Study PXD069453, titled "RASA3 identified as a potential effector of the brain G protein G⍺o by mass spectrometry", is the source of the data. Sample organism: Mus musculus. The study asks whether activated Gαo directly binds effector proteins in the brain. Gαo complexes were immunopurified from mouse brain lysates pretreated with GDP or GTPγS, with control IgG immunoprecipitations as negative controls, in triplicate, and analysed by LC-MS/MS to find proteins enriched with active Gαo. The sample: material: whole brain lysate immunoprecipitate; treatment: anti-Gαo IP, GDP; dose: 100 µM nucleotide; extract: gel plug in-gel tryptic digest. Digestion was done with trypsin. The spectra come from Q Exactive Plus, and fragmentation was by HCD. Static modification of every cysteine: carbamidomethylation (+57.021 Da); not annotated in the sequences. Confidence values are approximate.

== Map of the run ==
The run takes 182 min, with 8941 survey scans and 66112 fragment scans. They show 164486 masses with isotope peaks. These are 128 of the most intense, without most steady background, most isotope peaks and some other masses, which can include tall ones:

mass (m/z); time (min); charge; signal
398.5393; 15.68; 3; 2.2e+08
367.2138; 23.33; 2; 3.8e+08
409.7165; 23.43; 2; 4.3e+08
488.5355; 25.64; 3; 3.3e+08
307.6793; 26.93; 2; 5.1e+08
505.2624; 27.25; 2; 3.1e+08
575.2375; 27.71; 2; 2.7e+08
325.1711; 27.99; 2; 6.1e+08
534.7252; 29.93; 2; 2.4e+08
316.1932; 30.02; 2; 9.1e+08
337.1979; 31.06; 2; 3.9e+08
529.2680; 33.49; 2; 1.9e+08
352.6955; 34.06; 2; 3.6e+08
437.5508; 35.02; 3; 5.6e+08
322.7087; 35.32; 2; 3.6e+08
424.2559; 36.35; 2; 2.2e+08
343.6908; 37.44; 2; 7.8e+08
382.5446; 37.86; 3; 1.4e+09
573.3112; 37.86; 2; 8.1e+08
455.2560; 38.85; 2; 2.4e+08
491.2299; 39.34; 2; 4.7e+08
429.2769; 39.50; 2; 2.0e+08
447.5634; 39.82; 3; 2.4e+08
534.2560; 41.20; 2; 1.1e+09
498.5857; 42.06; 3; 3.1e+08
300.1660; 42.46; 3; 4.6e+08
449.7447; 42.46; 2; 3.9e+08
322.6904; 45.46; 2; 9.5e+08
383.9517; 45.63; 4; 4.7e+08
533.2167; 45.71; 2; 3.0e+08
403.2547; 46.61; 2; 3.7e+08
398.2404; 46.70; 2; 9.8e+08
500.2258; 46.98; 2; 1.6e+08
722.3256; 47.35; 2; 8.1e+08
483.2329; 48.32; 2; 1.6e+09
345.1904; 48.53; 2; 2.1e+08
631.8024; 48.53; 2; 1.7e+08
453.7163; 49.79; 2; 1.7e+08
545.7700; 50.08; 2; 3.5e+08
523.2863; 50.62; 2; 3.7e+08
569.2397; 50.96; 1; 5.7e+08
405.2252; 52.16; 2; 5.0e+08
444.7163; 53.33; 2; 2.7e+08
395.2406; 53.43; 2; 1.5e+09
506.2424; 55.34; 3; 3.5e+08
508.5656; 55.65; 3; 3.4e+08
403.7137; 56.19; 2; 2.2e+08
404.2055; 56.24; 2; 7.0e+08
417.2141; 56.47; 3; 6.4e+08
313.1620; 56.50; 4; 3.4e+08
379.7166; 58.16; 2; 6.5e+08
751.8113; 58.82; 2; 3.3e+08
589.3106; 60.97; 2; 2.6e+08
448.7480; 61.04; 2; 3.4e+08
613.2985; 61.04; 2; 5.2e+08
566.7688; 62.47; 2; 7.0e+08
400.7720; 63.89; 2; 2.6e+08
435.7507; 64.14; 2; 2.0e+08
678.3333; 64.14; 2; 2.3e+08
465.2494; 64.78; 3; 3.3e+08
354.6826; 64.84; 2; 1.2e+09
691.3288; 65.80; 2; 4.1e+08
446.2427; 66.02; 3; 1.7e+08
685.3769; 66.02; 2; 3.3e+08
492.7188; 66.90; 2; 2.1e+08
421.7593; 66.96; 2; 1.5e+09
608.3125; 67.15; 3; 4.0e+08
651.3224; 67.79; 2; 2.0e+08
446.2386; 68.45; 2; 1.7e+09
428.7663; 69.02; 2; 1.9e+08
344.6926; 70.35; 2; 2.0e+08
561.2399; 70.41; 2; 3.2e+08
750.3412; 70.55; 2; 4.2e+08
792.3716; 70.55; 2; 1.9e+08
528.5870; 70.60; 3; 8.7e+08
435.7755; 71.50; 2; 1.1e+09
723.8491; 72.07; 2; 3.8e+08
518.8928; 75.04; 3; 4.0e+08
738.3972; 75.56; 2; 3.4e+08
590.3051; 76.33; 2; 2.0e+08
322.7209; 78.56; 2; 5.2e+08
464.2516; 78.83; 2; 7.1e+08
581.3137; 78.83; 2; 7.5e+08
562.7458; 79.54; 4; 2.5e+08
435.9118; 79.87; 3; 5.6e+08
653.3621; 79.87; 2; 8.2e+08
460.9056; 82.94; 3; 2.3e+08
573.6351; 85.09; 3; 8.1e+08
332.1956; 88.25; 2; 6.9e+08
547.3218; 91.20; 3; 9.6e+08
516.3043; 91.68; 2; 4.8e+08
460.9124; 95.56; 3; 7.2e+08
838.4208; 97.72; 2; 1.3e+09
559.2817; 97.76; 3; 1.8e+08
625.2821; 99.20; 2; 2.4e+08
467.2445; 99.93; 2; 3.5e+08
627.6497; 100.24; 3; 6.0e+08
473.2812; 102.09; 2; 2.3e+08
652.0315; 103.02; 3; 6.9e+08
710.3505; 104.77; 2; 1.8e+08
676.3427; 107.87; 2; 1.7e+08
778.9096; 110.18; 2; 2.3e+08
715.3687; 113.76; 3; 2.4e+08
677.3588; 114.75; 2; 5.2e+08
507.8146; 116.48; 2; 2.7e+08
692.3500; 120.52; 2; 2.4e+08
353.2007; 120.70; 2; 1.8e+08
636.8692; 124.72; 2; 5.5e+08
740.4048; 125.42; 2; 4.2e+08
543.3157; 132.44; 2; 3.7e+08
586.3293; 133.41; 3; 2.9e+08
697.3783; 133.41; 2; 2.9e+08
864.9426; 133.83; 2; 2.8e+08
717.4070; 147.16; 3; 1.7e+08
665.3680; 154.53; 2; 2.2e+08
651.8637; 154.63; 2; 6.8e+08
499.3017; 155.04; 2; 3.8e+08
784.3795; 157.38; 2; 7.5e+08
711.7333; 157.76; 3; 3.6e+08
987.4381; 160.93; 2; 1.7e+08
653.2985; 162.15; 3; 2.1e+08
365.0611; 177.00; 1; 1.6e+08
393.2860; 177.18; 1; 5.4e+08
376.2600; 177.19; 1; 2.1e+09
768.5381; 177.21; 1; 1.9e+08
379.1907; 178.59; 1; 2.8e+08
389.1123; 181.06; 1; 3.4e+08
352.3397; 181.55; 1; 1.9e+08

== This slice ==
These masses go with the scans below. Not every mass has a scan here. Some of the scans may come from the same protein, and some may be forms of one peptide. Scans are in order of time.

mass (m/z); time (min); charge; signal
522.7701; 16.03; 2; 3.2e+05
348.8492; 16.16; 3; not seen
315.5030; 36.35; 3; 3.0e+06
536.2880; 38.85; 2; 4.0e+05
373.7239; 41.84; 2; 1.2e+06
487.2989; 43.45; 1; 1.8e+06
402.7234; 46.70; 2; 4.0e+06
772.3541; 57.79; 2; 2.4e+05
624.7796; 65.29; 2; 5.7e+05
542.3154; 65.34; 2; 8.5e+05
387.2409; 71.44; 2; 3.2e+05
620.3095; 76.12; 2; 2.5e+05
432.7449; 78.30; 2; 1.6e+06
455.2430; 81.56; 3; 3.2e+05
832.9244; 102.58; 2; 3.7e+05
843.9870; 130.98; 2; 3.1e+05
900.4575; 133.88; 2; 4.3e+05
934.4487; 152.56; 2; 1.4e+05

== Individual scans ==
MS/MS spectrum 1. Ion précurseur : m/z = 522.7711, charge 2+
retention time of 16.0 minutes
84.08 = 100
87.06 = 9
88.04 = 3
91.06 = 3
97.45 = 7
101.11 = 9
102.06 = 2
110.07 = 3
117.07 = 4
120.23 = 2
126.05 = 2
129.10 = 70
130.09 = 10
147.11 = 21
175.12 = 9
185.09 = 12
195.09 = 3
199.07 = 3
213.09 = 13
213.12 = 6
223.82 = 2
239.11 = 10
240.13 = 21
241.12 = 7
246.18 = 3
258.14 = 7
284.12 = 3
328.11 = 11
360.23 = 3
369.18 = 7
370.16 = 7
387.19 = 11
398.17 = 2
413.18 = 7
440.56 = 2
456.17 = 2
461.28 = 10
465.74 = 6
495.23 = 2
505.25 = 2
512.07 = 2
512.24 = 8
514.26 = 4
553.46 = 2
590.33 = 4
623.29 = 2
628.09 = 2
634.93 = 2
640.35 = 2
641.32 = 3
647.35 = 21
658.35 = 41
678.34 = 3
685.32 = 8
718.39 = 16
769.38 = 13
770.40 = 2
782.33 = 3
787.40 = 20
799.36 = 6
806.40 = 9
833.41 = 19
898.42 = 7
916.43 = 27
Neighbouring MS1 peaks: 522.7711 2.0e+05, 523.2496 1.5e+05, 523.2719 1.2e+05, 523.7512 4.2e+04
Suggested sequence: KEEPSNNVK (secure, 99%)
Fragment matches: immonium K-NH3 at 84.08, immonium N at 87.06, a1+ at 101.11, immonium E at 102.06, y1-H2O+ at 129.10, y1-NH3+ at 130.09, y1+ at 147.11, b2-H2O+ at 240.13, b2-NH3+ at 241.12, y2+ at 246.18, b2+ at 258.14, y3+ at 360.23, b3-H2O+ at 369.18, b3-NH3+ at 370.16, b3+ at 387.19, int. PSNN at 413.18, int. PSNNV at 512.24, precursor-NH3++ at 514.26, y6-H2O+ at 640.35, y6-NH3+ at 641.32, y6+ at 658.35, b6+ at 685.32, y7-H2O+ at 769.38, b7-NH3+ at 782.33, y7+ at 787.40, b7+ at 799.36, b8+ at 898.42, y8+ at 916.43
Looks chimeric with: DPDAGEGTKR [z=2] - y1+ at 175.12, b2+ at 213.09, b3+ at 328.11, b5+ at 456.17, y4+ at 461.28, y5+ at 590.33, y6+ at 647.35, y7+ at 718.39, y8+ at 833.41

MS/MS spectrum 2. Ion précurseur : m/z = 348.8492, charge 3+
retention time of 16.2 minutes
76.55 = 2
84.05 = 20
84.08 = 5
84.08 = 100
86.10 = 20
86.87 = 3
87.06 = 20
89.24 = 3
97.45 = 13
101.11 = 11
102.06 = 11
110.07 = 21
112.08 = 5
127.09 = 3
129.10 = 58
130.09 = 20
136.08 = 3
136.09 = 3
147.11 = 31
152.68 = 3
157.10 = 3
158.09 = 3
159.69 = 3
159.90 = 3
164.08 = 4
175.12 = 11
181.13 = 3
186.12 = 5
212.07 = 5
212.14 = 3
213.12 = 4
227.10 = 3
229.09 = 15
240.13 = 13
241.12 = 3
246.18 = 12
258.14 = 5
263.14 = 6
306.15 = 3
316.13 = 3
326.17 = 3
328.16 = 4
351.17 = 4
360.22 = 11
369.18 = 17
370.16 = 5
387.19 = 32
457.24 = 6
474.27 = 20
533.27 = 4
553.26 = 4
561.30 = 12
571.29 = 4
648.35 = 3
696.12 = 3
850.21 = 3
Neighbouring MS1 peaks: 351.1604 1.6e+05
The same neutral mass as scan 1, in a different charge state and at about the same time. The peaks in common include that scan's b2+, b3+, y1+, y2+ and y3+.
Suggested sequence: KEEPSNNVK (secure, 99%)
Fragment matches: immonium E-H2O at 84.05, immonium K-NH3 at 84.08, immonium N at 87.06, a1+ at 101.11, immonium E at 102.06, y1-H2O+ at 129.10, y1-NH3+ at 130.09, y1+ at 147.11, b2-H2O+ at 240.13, b2-NH3+ at 241.12, y2+ at 246.18, b2+ at 258.14, y7+++ at 263.14, int. SNN at 316.13, int. NNV at 328.16, y3+ at 360.22, b3-H2O+ at 369.18, b3-NH3+ at 370.16, b3+ at 387.19, y4-NH3+ at 457.24, y4+ at 474.27, b5-H2O+ at 553.26, y5+ at 561.30

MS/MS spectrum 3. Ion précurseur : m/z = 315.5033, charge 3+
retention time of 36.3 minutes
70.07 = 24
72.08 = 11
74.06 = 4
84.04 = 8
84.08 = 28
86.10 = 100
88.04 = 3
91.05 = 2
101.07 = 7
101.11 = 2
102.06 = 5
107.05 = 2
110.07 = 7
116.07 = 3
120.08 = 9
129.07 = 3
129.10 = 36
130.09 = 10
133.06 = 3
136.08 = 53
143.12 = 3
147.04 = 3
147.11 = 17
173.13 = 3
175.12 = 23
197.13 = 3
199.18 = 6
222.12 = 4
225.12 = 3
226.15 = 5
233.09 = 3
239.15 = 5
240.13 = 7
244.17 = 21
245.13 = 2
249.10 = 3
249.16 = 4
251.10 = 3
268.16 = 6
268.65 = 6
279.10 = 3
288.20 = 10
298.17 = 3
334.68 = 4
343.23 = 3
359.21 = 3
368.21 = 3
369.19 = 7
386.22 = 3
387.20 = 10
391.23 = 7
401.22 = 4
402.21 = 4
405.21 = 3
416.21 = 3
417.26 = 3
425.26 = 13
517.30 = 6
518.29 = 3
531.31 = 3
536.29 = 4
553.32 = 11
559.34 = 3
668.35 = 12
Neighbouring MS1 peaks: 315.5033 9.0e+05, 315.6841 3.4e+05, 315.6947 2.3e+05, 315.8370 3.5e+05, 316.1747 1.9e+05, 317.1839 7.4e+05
Suggested sequence: LYDQHIR (secure, 99%)
Fragment matches: immonium Q-NH3 at 84.04, immonium L/I at 86.10, immonium D at 88.04, immonium Q at 101.07, immonium H at 110.07, immonium Y at 136.08, y1+ at 175.12, a2+ at 249.16, int. YD-CO at 251.10, y4-NH3++ at 268.65, int. YD at 279.10, y2+ at 288.20, y5++ at 334.68, y6++ at 416.21, y3+ at 425.26, y4-NH3+ at 536.29, y4+ at 553.32, y5+ at 668.35

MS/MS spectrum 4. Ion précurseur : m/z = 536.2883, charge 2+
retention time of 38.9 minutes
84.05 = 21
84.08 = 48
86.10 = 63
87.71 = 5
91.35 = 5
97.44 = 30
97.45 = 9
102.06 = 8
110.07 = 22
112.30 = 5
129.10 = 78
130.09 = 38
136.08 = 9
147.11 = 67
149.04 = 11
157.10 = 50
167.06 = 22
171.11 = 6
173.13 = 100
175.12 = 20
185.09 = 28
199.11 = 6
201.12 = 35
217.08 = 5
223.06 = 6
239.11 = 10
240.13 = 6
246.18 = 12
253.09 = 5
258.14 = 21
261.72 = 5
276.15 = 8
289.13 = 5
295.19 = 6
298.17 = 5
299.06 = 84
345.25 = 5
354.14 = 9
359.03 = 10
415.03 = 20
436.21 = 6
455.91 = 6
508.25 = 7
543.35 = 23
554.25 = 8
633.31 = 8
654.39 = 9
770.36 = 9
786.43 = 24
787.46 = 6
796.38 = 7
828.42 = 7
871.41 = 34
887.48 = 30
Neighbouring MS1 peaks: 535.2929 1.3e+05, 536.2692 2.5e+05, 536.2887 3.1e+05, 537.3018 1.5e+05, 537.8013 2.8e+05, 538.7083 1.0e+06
Suggested sequence: SPTDQPTVVK (secure, 99%)
Fragment matches: immonium Q-NH3 at 84.05, immonium K-NH3 at 84.08, y1-H2O+ at 129.10, y1-NH3+ at 130.09, y1+ at 147.11, a2+ at 157.10, b2+ at 185.09, y2+ at 246.18, a3+ at 258.14, y3+ at 345.25, y5+ at 543.35, y6-NH3+ at 654.39, y7+ at 786.43, y8+ at 887.48

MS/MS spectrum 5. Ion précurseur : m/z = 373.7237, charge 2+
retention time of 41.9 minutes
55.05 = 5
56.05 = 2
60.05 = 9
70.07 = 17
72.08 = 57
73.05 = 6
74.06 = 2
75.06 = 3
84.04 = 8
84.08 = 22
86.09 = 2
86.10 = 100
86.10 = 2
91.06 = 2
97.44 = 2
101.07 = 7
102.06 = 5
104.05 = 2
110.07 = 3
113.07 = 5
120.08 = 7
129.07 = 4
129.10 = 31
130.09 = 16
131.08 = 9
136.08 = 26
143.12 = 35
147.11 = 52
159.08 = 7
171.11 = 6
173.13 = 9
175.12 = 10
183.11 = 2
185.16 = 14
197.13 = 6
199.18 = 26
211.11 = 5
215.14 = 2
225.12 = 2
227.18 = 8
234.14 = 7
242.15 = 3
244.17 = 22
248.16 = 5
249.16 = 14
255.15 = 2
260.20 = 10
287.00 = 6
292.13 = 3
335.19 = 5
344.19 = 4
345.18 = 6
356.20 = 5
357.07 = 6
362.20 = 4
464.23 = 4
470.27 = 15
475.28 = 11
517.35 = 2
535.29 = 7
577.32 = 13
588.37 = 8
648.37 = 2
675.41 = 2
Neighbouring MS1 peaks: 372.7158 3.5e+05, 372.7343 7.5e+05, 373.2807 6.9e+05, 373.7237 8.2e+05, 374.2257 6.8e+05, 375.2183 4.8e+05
Suggested sequence: ASLLQSK (secure, 99%)
Fragment matches: immonium S at 60.05, immonium Q-NH3 at 84.04, immonium K-NH3 at 84.08, immonium L/I at 86.10, immonium Q at 101.07, y1-H2O+ at 129.10, y1-NH3+ at 130.09, a2+ at 131.08, y1+ at 147.11, b2+ at 159.08, y2+ at 234.14, a3+ at 244.17, y3-H2O+ at 344.19, y3-NH3+ at 345.18, y3+ at 362.20, y4+ at 475.28, y5+ at 588.37, y6+ at 675.41

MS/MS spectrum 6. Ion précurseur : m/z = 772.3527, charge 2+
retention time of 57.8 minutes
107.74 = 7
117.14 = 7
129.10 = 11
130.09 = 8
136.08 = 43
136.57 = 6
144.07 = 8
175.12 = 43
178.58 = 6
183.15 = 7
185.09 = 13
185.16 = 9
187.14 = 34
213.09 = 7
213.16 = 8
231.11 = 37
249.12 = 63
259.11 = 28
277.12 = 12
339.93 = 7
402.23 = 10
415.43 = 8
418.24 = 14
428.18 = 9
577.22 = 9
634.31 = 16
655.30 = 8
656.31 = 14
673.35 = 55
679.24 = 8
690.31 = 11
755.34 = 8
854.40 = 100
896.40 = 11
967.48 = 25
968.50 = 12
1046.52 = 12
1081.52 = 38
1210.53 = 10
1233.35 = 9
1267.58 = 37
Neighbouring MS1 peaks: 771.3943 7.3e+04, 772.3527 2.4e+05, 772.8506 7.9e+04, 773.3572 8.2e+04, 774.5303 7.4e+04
Suggested sequence: [+42.0106]-AYGENIGYSEKDR (favoured, 75%); else none of these (outside chance, 25%)
Fragment matches: immonium Y at 136.08, y1+ at 175.12, a2+ at 249.12, b2-H2O+ at 259.11, b2+ at 277.12, y3+ at 418.24, b5+ at 577.22, y5+ at 634.31, b6+ at 690.31, y7+ at 854.40, y8+ at 967.48, y9+ at 1081.52, y11+ at 1267.58

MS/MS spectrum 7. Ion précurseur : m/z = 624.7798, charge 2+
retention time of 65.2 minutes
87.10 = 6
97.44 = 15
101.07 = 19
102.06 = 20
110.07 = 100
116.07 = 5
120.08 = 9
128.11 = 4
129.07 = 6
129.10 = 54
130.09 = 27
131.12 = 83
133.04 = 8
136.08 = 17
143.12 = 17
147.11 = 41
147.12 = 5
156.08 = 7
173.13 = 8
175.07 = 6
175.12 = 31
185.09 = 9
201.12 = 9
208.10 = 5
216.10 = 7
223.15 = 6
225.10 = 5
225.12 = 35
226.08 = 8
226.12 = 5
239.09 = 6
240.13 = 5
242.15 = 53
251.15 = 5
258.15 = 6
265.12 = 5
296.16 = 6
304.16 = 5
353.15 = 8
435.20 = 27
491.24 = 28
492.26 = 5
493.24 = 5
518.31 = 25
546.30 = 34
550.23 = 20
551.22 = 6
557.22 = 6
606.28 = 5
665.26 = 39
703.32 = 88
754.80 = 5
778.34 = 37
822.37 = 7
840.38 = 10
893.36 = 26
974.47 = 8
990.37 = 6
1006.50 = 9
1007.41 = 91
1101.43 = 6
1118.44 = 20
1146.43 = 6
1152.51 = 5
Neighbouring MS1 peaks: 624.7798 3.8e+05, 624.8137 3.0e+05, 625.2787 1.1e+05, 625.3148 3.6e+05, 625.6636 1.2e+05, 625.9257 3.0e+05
Suggested sequence: LQNDLDDMER (secure, 99%)
Fragment matches: immonium Q at 101.07, immonium E at 102.06, y1+ at 175.12, b2-NH3+ at 225.12, b2+ at 242.15, y2+ at 304.16, y3+ at 435.20, y4+ at 550.23, y5+ at 665.26, y6+ at 778.34, y7+ at 893.36, y8-NH3+ at 990.37, y8+ at 1007.41, y9-NH3+ at 1118.44

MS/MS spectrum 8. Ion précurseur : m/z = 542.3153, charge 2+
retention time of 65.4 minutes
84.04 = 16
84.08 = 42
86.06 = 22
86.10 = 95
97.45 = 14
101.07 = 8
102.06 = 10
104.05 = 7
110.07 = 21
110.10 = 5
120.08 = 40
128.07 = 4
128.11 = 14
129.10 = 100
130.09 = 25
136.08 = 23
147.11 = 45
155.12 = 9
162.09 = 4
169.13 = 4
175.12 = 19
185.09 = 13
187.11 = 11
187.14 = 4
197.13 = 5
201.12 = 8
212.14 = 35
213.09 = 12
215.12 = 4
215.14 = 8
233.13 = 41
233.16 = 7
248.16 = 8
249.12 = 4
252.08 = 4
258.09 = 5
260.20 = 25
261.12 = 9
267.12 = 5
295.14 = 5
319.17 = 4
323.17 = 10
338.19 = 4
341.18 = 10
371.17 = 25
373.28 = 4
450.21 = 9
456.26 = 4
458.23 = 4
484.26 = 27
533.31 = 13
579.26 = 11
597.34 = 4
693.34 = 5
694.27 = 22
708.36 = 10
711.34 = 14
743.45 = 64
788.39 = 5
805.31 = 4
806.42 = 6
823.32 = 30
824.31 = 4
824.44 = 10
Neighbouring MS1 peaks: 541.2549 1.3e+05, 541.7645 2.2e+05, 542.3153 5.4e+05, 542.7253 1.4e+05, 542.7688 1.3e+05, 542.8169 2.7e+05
Suggested sequence: [+26.0157]-EGKPCIIIK (favoured, 75%); else none of these (outside chance, 25%)
Fragment matches: immonium E-H2O at 84.04, immonium K-NH3 at 84.08, immonium L/I at 86.10, immonium E at 102.06, a1+ at 128.07, y1-H2O+ at 129.10, y1-NH3+ at 130.09, y1+ at 147.11, a2+ at 185.09, b2+ at 213.09, y2+ at 260.20, b3-H2O+ at 323.17, b3+ at 341.18, int. PCI at 371.17, y3+ at 373.28, int. PCII at 484.26, precursor-H2O++ at 533.31, int. PCIII at 597.34, b6-H2O+ at 693.34, b6+ at 711.34, y6+ at 743.45, b7-H2O+ at 806.42, b7+ at 824.44

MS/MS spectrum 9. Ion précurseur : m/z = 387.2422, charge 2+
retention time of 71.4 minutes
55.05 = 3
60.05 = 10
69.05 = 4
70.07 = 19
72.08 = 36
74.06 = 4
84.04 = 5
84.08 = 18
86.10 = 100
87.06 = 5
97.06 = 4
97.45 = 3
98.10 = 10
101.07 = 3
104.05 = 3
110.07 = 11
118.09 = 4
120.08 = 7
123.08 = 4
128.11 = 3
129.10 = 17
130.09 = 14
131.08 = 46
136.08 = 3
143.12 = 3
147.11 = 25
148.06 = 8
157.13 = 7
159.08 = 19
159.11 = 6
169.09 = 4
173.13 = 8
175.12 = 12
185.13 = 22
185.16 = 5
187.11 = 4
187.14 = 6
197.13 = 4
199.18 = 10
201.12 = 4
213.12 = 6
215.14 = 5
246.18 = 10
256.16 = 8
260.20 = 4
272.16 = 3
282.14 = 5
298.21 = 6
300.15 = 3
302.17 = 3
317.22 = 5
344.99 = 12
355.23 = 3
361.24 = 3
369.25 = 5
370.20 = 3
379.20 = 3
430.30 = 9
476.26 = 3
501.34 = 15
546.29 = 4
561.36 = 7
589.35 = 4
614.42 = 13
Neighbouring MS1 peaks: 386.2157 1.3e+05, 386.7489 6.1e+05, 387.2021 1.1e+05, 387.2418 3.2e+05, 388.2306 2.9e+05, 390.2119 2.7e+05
Suggested sequence: [+26.0157]-VSSLTLK (uncertain, 60%); else none of these (uncertain, 40%)
Fragment matches: immonium S at 60.05, immonium V at 72.08, immonium T at 74.06, immonium K-NH3 at 84.08, immonium L/I at 86.10, a1+ at 98.10, y1-H2O+ at 129.10, y1-NH3+ at 130.09, y1+ at 147.11, a2+ at 185.13, b2+ at 213.12, y2+ at 260.20, a3+ at 272.16, b3-H2O+ at 282.14, b3+ at 300.15, int. SLT at 302.17, y3+ at 361.24, y5+ at 561.36

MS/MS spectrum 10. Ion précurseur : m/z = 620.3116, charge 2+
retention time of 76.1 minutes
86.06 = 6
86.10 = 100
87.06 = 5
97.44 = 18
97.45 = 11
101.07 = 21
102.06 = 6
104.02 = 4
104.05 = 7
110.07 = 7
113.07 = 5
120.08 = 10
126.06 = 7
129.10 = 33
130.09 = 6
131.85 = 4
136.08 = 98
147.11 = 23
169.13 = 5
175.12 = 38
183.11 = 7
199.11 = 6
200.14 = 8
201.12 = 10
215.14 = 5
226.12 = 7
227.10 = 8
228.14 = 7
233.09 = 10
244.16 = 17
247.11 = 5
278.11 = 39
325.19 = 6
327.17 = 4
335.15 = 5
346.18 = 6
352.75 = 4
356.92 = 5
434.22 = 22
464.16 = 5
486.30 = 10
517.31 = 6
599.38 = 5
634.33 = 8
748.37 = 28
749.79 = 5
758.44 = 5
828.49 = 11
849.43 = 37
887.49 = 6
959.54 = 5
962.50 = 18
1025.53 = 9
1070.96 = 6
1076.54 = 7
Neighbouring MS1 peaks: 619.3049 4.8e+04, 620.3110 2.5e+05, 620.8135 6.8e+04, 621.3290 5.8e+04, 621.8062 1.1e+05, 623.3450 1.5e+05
Suggested sequence: YNLTNTVVCR (secure, 99%)
Fragment matches: immonium L/I at 86.10, immonium N at 87.06, immonium Y at 136.08, y1+ at 175.12, int. TV-H2O at 183.11, int. NL-CO at 200.14, int. TV at 201.12, int. LT at 215.14, int. NL at 228.14, b2+ at 278.11, y2+ at 335.15, y3+ at 434.22, y5+ at 634.33, y6+ at 748.37, y7+ at 849.43, y8+ at 962.50, y9+ at 1076.54

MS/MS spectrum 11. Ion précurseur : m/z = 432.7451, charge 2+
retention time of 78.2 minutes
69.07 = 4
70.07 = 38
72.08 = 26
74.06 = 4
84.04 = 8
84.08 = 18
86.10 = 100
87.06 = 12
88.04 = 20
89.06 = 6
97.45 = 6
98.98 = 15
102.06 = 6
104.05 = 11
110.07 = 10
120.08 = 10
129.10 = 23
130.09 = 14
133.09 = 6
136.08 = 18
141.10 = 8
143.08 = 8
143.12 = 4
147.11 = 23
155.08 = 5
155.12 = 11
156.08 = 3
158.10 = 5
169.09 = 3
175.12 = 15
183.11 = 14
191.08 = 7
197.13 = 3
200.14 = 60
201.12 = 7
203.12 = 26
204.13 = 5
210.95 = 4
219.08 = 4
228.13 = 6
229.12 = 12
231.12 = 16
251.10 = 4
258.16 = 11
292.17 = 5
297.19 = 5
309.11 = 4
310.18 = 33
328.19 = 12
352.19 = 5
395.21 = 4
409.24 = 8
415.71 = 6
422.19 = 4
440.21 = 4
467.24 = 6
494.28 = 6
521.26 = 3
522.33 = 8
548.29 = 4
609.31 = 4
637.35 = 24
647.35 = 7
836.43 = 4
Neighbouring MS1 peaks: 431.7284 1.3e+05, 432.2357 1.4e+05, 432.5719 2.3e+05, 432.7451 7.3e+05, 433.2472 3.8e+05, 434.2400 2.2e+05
Suggested sequence: NIDLVYK (secure, 99%)
Fragment matches: immonium V at 72.08, immonium K-NH3 at 84.08, immonium L/I at 86.10, a1+ at 87.06, immonium D at 88.04, y1-H2O+ at 129.10, y1-NH3+ at 130.09, immonium Y at 136.08, y1+ at 147.11, a2+ at 200.14, int. ID-CO at 201.12, b2+ at 228.13, int. ID at 229.12, y2-H2O+ at 292.17, y2+ at 310.18, int. DLV at 328.19, y3+ at 409.24, y4+ at 522.33, y5+ at 637.35

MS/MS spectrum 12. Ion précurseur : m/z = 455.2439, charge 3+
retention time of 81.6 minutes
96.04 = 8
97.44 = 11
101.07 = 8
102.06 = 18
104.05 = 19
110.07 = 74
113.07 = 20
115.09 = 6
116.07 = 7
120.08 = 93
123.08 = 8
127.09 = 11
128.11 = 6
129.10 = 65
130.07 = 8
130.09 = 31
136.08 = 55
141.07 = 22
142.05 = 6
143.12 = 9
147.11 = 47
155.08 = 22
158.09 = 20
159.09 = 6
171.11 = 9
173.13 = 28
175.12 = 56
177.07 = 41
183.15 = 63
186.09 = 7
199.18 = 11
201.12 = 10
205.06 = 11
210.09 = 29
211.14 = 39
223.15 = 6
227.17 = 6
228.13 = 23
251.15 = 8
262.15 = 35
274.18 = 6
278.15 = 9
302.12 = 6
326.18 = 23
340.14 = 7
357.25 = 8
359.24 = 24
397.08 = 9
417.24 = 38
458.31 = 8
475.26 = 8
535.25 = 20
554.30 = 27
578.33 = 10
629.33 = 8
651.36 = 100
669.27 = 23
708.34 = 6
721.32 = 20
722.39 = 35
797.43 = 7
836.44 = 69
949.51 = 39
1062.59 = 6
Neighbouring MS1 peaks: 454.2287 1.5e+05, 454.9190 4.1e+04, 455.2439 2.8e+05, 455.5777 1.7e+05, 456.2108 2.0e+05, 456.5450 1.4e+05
Suggested sequence: M[+15.9949]GPLINAPHLER (secure, 99%)
Fragment matches: immonium E at 102.06, immonium M at 104.05, immonium H at 110.07, b2-CH4SO+ at 141.07, y1-NH3+ at 158.09, y1+ at 175.12, a2+ at 177.07, b2+ at 205.06, b3+ at 302.12, y5++ at 326.18, y3+ at 417.24, y8++ at 475.26, y4+ at 554.30, y5+ at 651.36, y6+ at 722.39, y7+ at 836.44, y8+ at 949.51

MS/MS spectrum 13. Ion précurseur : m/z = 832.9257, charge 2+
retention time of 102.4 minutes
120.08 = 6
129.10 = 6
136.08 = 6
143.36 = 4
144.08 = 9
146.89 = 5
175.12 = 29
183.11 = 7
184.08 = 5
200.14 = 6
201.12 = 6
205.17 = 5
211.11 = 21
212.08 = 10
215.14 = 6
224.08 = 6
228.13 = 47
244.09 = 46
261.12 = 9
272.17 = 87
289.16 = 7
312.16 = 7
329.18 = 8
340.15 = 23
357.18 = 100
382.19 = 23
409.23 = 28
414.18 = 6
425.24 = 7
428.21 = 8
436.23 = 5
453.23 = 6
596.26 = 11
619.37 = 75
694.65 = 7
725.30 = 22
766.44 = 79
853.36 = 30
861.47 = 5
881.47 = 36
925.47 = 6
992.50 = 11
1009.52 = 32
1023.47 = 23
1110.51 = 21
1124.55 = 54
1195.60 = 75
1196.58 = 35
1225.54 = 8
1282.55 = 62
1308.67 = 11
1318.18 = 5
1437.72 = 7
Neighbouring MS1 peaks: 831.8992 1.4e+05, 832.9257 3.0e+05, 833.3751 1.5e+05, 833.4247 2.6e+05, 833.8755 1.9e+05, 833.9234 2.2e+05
Suggested sequence: LNELADQDFPLHPR (secure, 99%)
Fragment matches: immonium F at 120.08, y1+ at 175.12, a2+ at 200.14, b2-NH3+ at 211.11, b2+ at 228.13, int. NE at 244.09, y2+ at 272.17, a3+ at 329.18, b3-NH3+ at 340.15, b3+ at 357.18, y3+ at 409.23, int. NELA at 428.21, y5+ at 619.37, y6+ at 766.44, y7+ at 881.47, y8-NH3+ at 992.50, y8+ at 1009.52, y9+ at 1124.55, y10+ at 1195.60, y11+ at 1308.67, y12+ at 1437.72

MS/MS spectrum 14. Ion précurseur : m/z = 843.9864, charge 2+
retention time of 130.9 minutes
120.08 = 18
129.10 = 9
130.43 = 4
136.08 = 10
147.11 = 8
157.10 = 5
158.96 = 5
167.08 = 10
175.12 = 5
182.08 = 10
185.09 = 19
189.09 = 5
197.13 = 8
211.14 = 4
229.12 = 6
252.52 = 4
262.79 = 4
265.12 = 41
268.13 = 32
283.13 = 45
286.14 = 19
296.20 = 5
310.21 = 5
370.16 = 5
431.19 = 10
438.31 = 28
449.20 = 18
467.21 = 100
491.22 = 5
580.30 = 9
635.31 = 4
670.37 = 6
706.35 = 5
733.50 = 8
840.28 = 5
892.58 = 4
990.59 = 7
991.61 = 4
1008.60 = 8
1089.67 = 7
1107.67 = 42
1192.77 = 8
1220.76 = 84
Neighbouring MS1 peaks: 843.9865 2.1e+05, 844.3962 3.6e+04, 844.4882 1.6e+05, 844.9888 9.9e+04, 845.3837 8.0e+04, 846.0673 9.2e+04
Suggested sequence: KPVIPVVSSTVLPSTY (secure, 99%)
Fragment matches: immonium Y at 136.08, int. PS-CO at 157.10, int. PS-H2O at 167.08, y1+ at 182.08, int. PS at 185.09, int. ST at 189.09, int. PV at 197.13, int. IP at 211.14, y2-H2O+ at 265.12, int. PST-H2O at 268.13, y2+ at 283.13, int. PST at 286.14, int. PVV at 296.20, int. PVI at 310.21, y3+ at 370.16, b4+ at 438.31, y4-H2O+ at 449.20, y4+ at 467.21, y5+ at 580.30, b7+ at 733.50, b10-H2O+ at 990.59, b10+ at 1008.60, b11-H2O+ at 1089.67, b11+ at 1107.67, a12+ at 1192.77, b12+ at 1220.76

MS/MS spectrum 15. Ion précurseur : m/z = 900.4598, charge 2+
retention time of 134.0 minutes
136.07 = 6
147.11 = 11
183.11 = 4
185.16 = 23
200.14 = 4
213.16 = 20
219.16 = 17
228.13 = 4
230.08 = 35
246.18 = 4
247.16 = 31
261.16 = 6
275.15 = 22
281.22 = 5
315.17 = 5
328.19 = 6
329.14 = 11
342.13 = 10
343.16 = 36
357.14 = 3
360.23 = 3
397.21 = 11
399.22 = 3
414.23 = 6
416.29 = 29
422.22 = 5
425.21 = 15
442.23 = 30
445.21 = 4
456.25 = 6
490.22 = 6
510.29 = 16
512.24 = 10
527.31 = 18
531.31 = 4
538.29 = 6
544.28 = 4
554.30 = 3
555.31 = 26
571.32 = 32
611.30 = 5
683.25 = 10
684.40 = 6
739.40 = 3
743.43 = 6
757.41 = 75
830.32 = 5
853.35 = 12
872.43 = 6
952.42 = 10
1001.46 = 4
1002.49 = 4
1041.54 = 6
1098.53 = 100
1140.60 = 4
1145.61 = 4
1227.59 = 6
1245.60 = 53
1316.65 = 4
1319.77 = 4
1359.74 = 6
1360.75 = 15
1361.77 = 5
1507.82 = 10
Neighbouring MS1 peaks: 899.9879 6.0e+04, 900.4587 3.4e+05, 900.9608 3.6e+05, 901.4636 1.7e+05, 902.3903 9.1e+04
Suggested sequence: LVDNIFPEDPEDGLVK (secure, 99%)
Fragment matches: y1+ at 147.11, a2+ at 185.16, int. NI-CO at 200.14, b2+ at 213.16, int. NI at 228.13, int. DN at 230.08, y2+ at 246.18, int. IF at 261.16, b3+ at 328.19, int. VDN at 329.14, int. PED at 342.13, int. DNI at 343.16, a4+ at 414.23, y4+ at 416.29, b4-NH3+ at 425.21, b4+ at 442.23, int. PEDGL at 512.24, a5+ at 527.31, y5+ at 531.31, b5-NH3+ at 538.29, b5+ at 555.31, int. PEDGLV at 611.30, int. PEDPED at 683.25, y7-H2O+ at 739.40, y7+ at 757.41, y8+ at 872.43, y9+ at 1001.46, y10+ at 1098.53, y11-H2O+ at 1227.59, y11+ at 1245.60

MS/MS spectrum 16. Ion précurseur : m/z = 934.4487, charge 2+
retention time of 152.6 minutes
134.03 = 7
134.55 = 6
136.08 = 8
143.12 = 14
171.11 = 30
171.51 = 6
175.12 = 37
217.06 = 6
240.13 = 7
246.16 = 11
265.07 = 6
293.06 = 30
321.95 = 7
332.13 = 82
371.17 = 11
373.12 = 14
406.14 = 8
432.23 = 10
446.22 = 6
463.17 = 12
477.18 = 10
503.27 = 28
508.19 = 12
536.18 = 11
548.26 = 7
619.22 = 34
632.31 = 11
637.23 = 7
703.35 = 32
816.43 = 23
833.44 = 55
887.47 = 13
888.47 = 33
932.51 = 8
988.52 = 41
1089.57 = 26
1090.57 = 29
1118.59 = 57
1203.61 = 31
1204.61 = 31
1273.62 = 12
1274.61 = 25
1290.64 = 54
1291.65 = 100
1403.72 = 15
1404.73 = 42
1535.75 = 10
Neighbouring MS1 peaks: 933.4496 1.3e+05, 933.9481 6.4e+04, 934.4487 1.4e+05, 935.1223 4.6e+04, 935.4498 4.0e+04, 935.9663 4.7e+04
Suggested sequence: [-17.0265]-QM[+15.9949]NYTIGEVPISFVDR (probable, 90%)
Fragment matches: immonium Y at 136.08, y1+ at 175.12, b3+ at 373.12, a4+ at 508.19, b4+ at 536.18, b5-H2O+ at 619.22, b5+ at 637.23, y7-NH3+ at 816.43, y7+ at 833.44, y8+ at 932.51, y10+ at 1118.59

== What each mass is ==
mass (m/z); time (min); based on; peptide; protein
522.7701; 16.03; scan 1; KEEPSNNVK; Kpnb1
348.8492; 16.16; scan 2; KEEPSNNVK; Kpnb1
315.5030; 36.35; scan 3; LYDQHIR; Trim2
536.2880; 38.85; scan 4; SPTDQPTVVK; Hdac5
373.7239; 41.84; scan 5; ASLLQSK; Efr3b
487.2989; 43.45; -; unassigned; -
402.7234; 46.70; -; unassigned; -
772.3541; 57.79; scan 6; [+42.0106]-AYGENIGYSEKDR (uncertain); Atp1b1, if the peptide is right
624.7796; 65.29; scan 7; LQNDLDDMER; Ccdc136
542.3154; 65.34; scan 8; [+26.0157]-EGKPCIIIK (uncertain); Atp1b1, if the peptide is right
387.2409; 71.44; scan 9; [+26.0157]-VSSLTLK (uncertain); Ncam1, if the peptide is right
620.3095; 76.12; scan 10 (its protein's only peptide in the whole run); YNLTNTVVCR; Osbpl11 (rests on one peptide)
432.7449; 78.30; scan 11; NIDLVYK; Dync1li1
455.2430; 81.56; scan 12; M[+15.9949]GPLINAPHLER; Aldh9a1
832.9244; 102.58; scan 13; LNELADQDFPLHPR; Trim2
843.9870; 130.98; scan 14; KPVIPVVSSTVLPSTY; Pik3r4
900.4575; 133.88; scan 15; LVDNIFPEDPEDGLVK; Efr3b
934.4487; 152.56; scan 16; [-17.0265]-QM[+15.9949]NYTIGEVPISFVDR; Dpm1

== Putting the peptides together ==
- Scans 3 and 13: 2 peptides of Tripartite motif-containing protein 2 (Trim2, Q9ESN6). These scans cover residues 281-294 and 407-413 of its 744 residues.
- Scans 5 and 15: 2 peptides of Protein EFR3 homolog B (Efr3b, Q6ZQ18). These scans cover residues 18-33 and 767-773 of its 817 residues.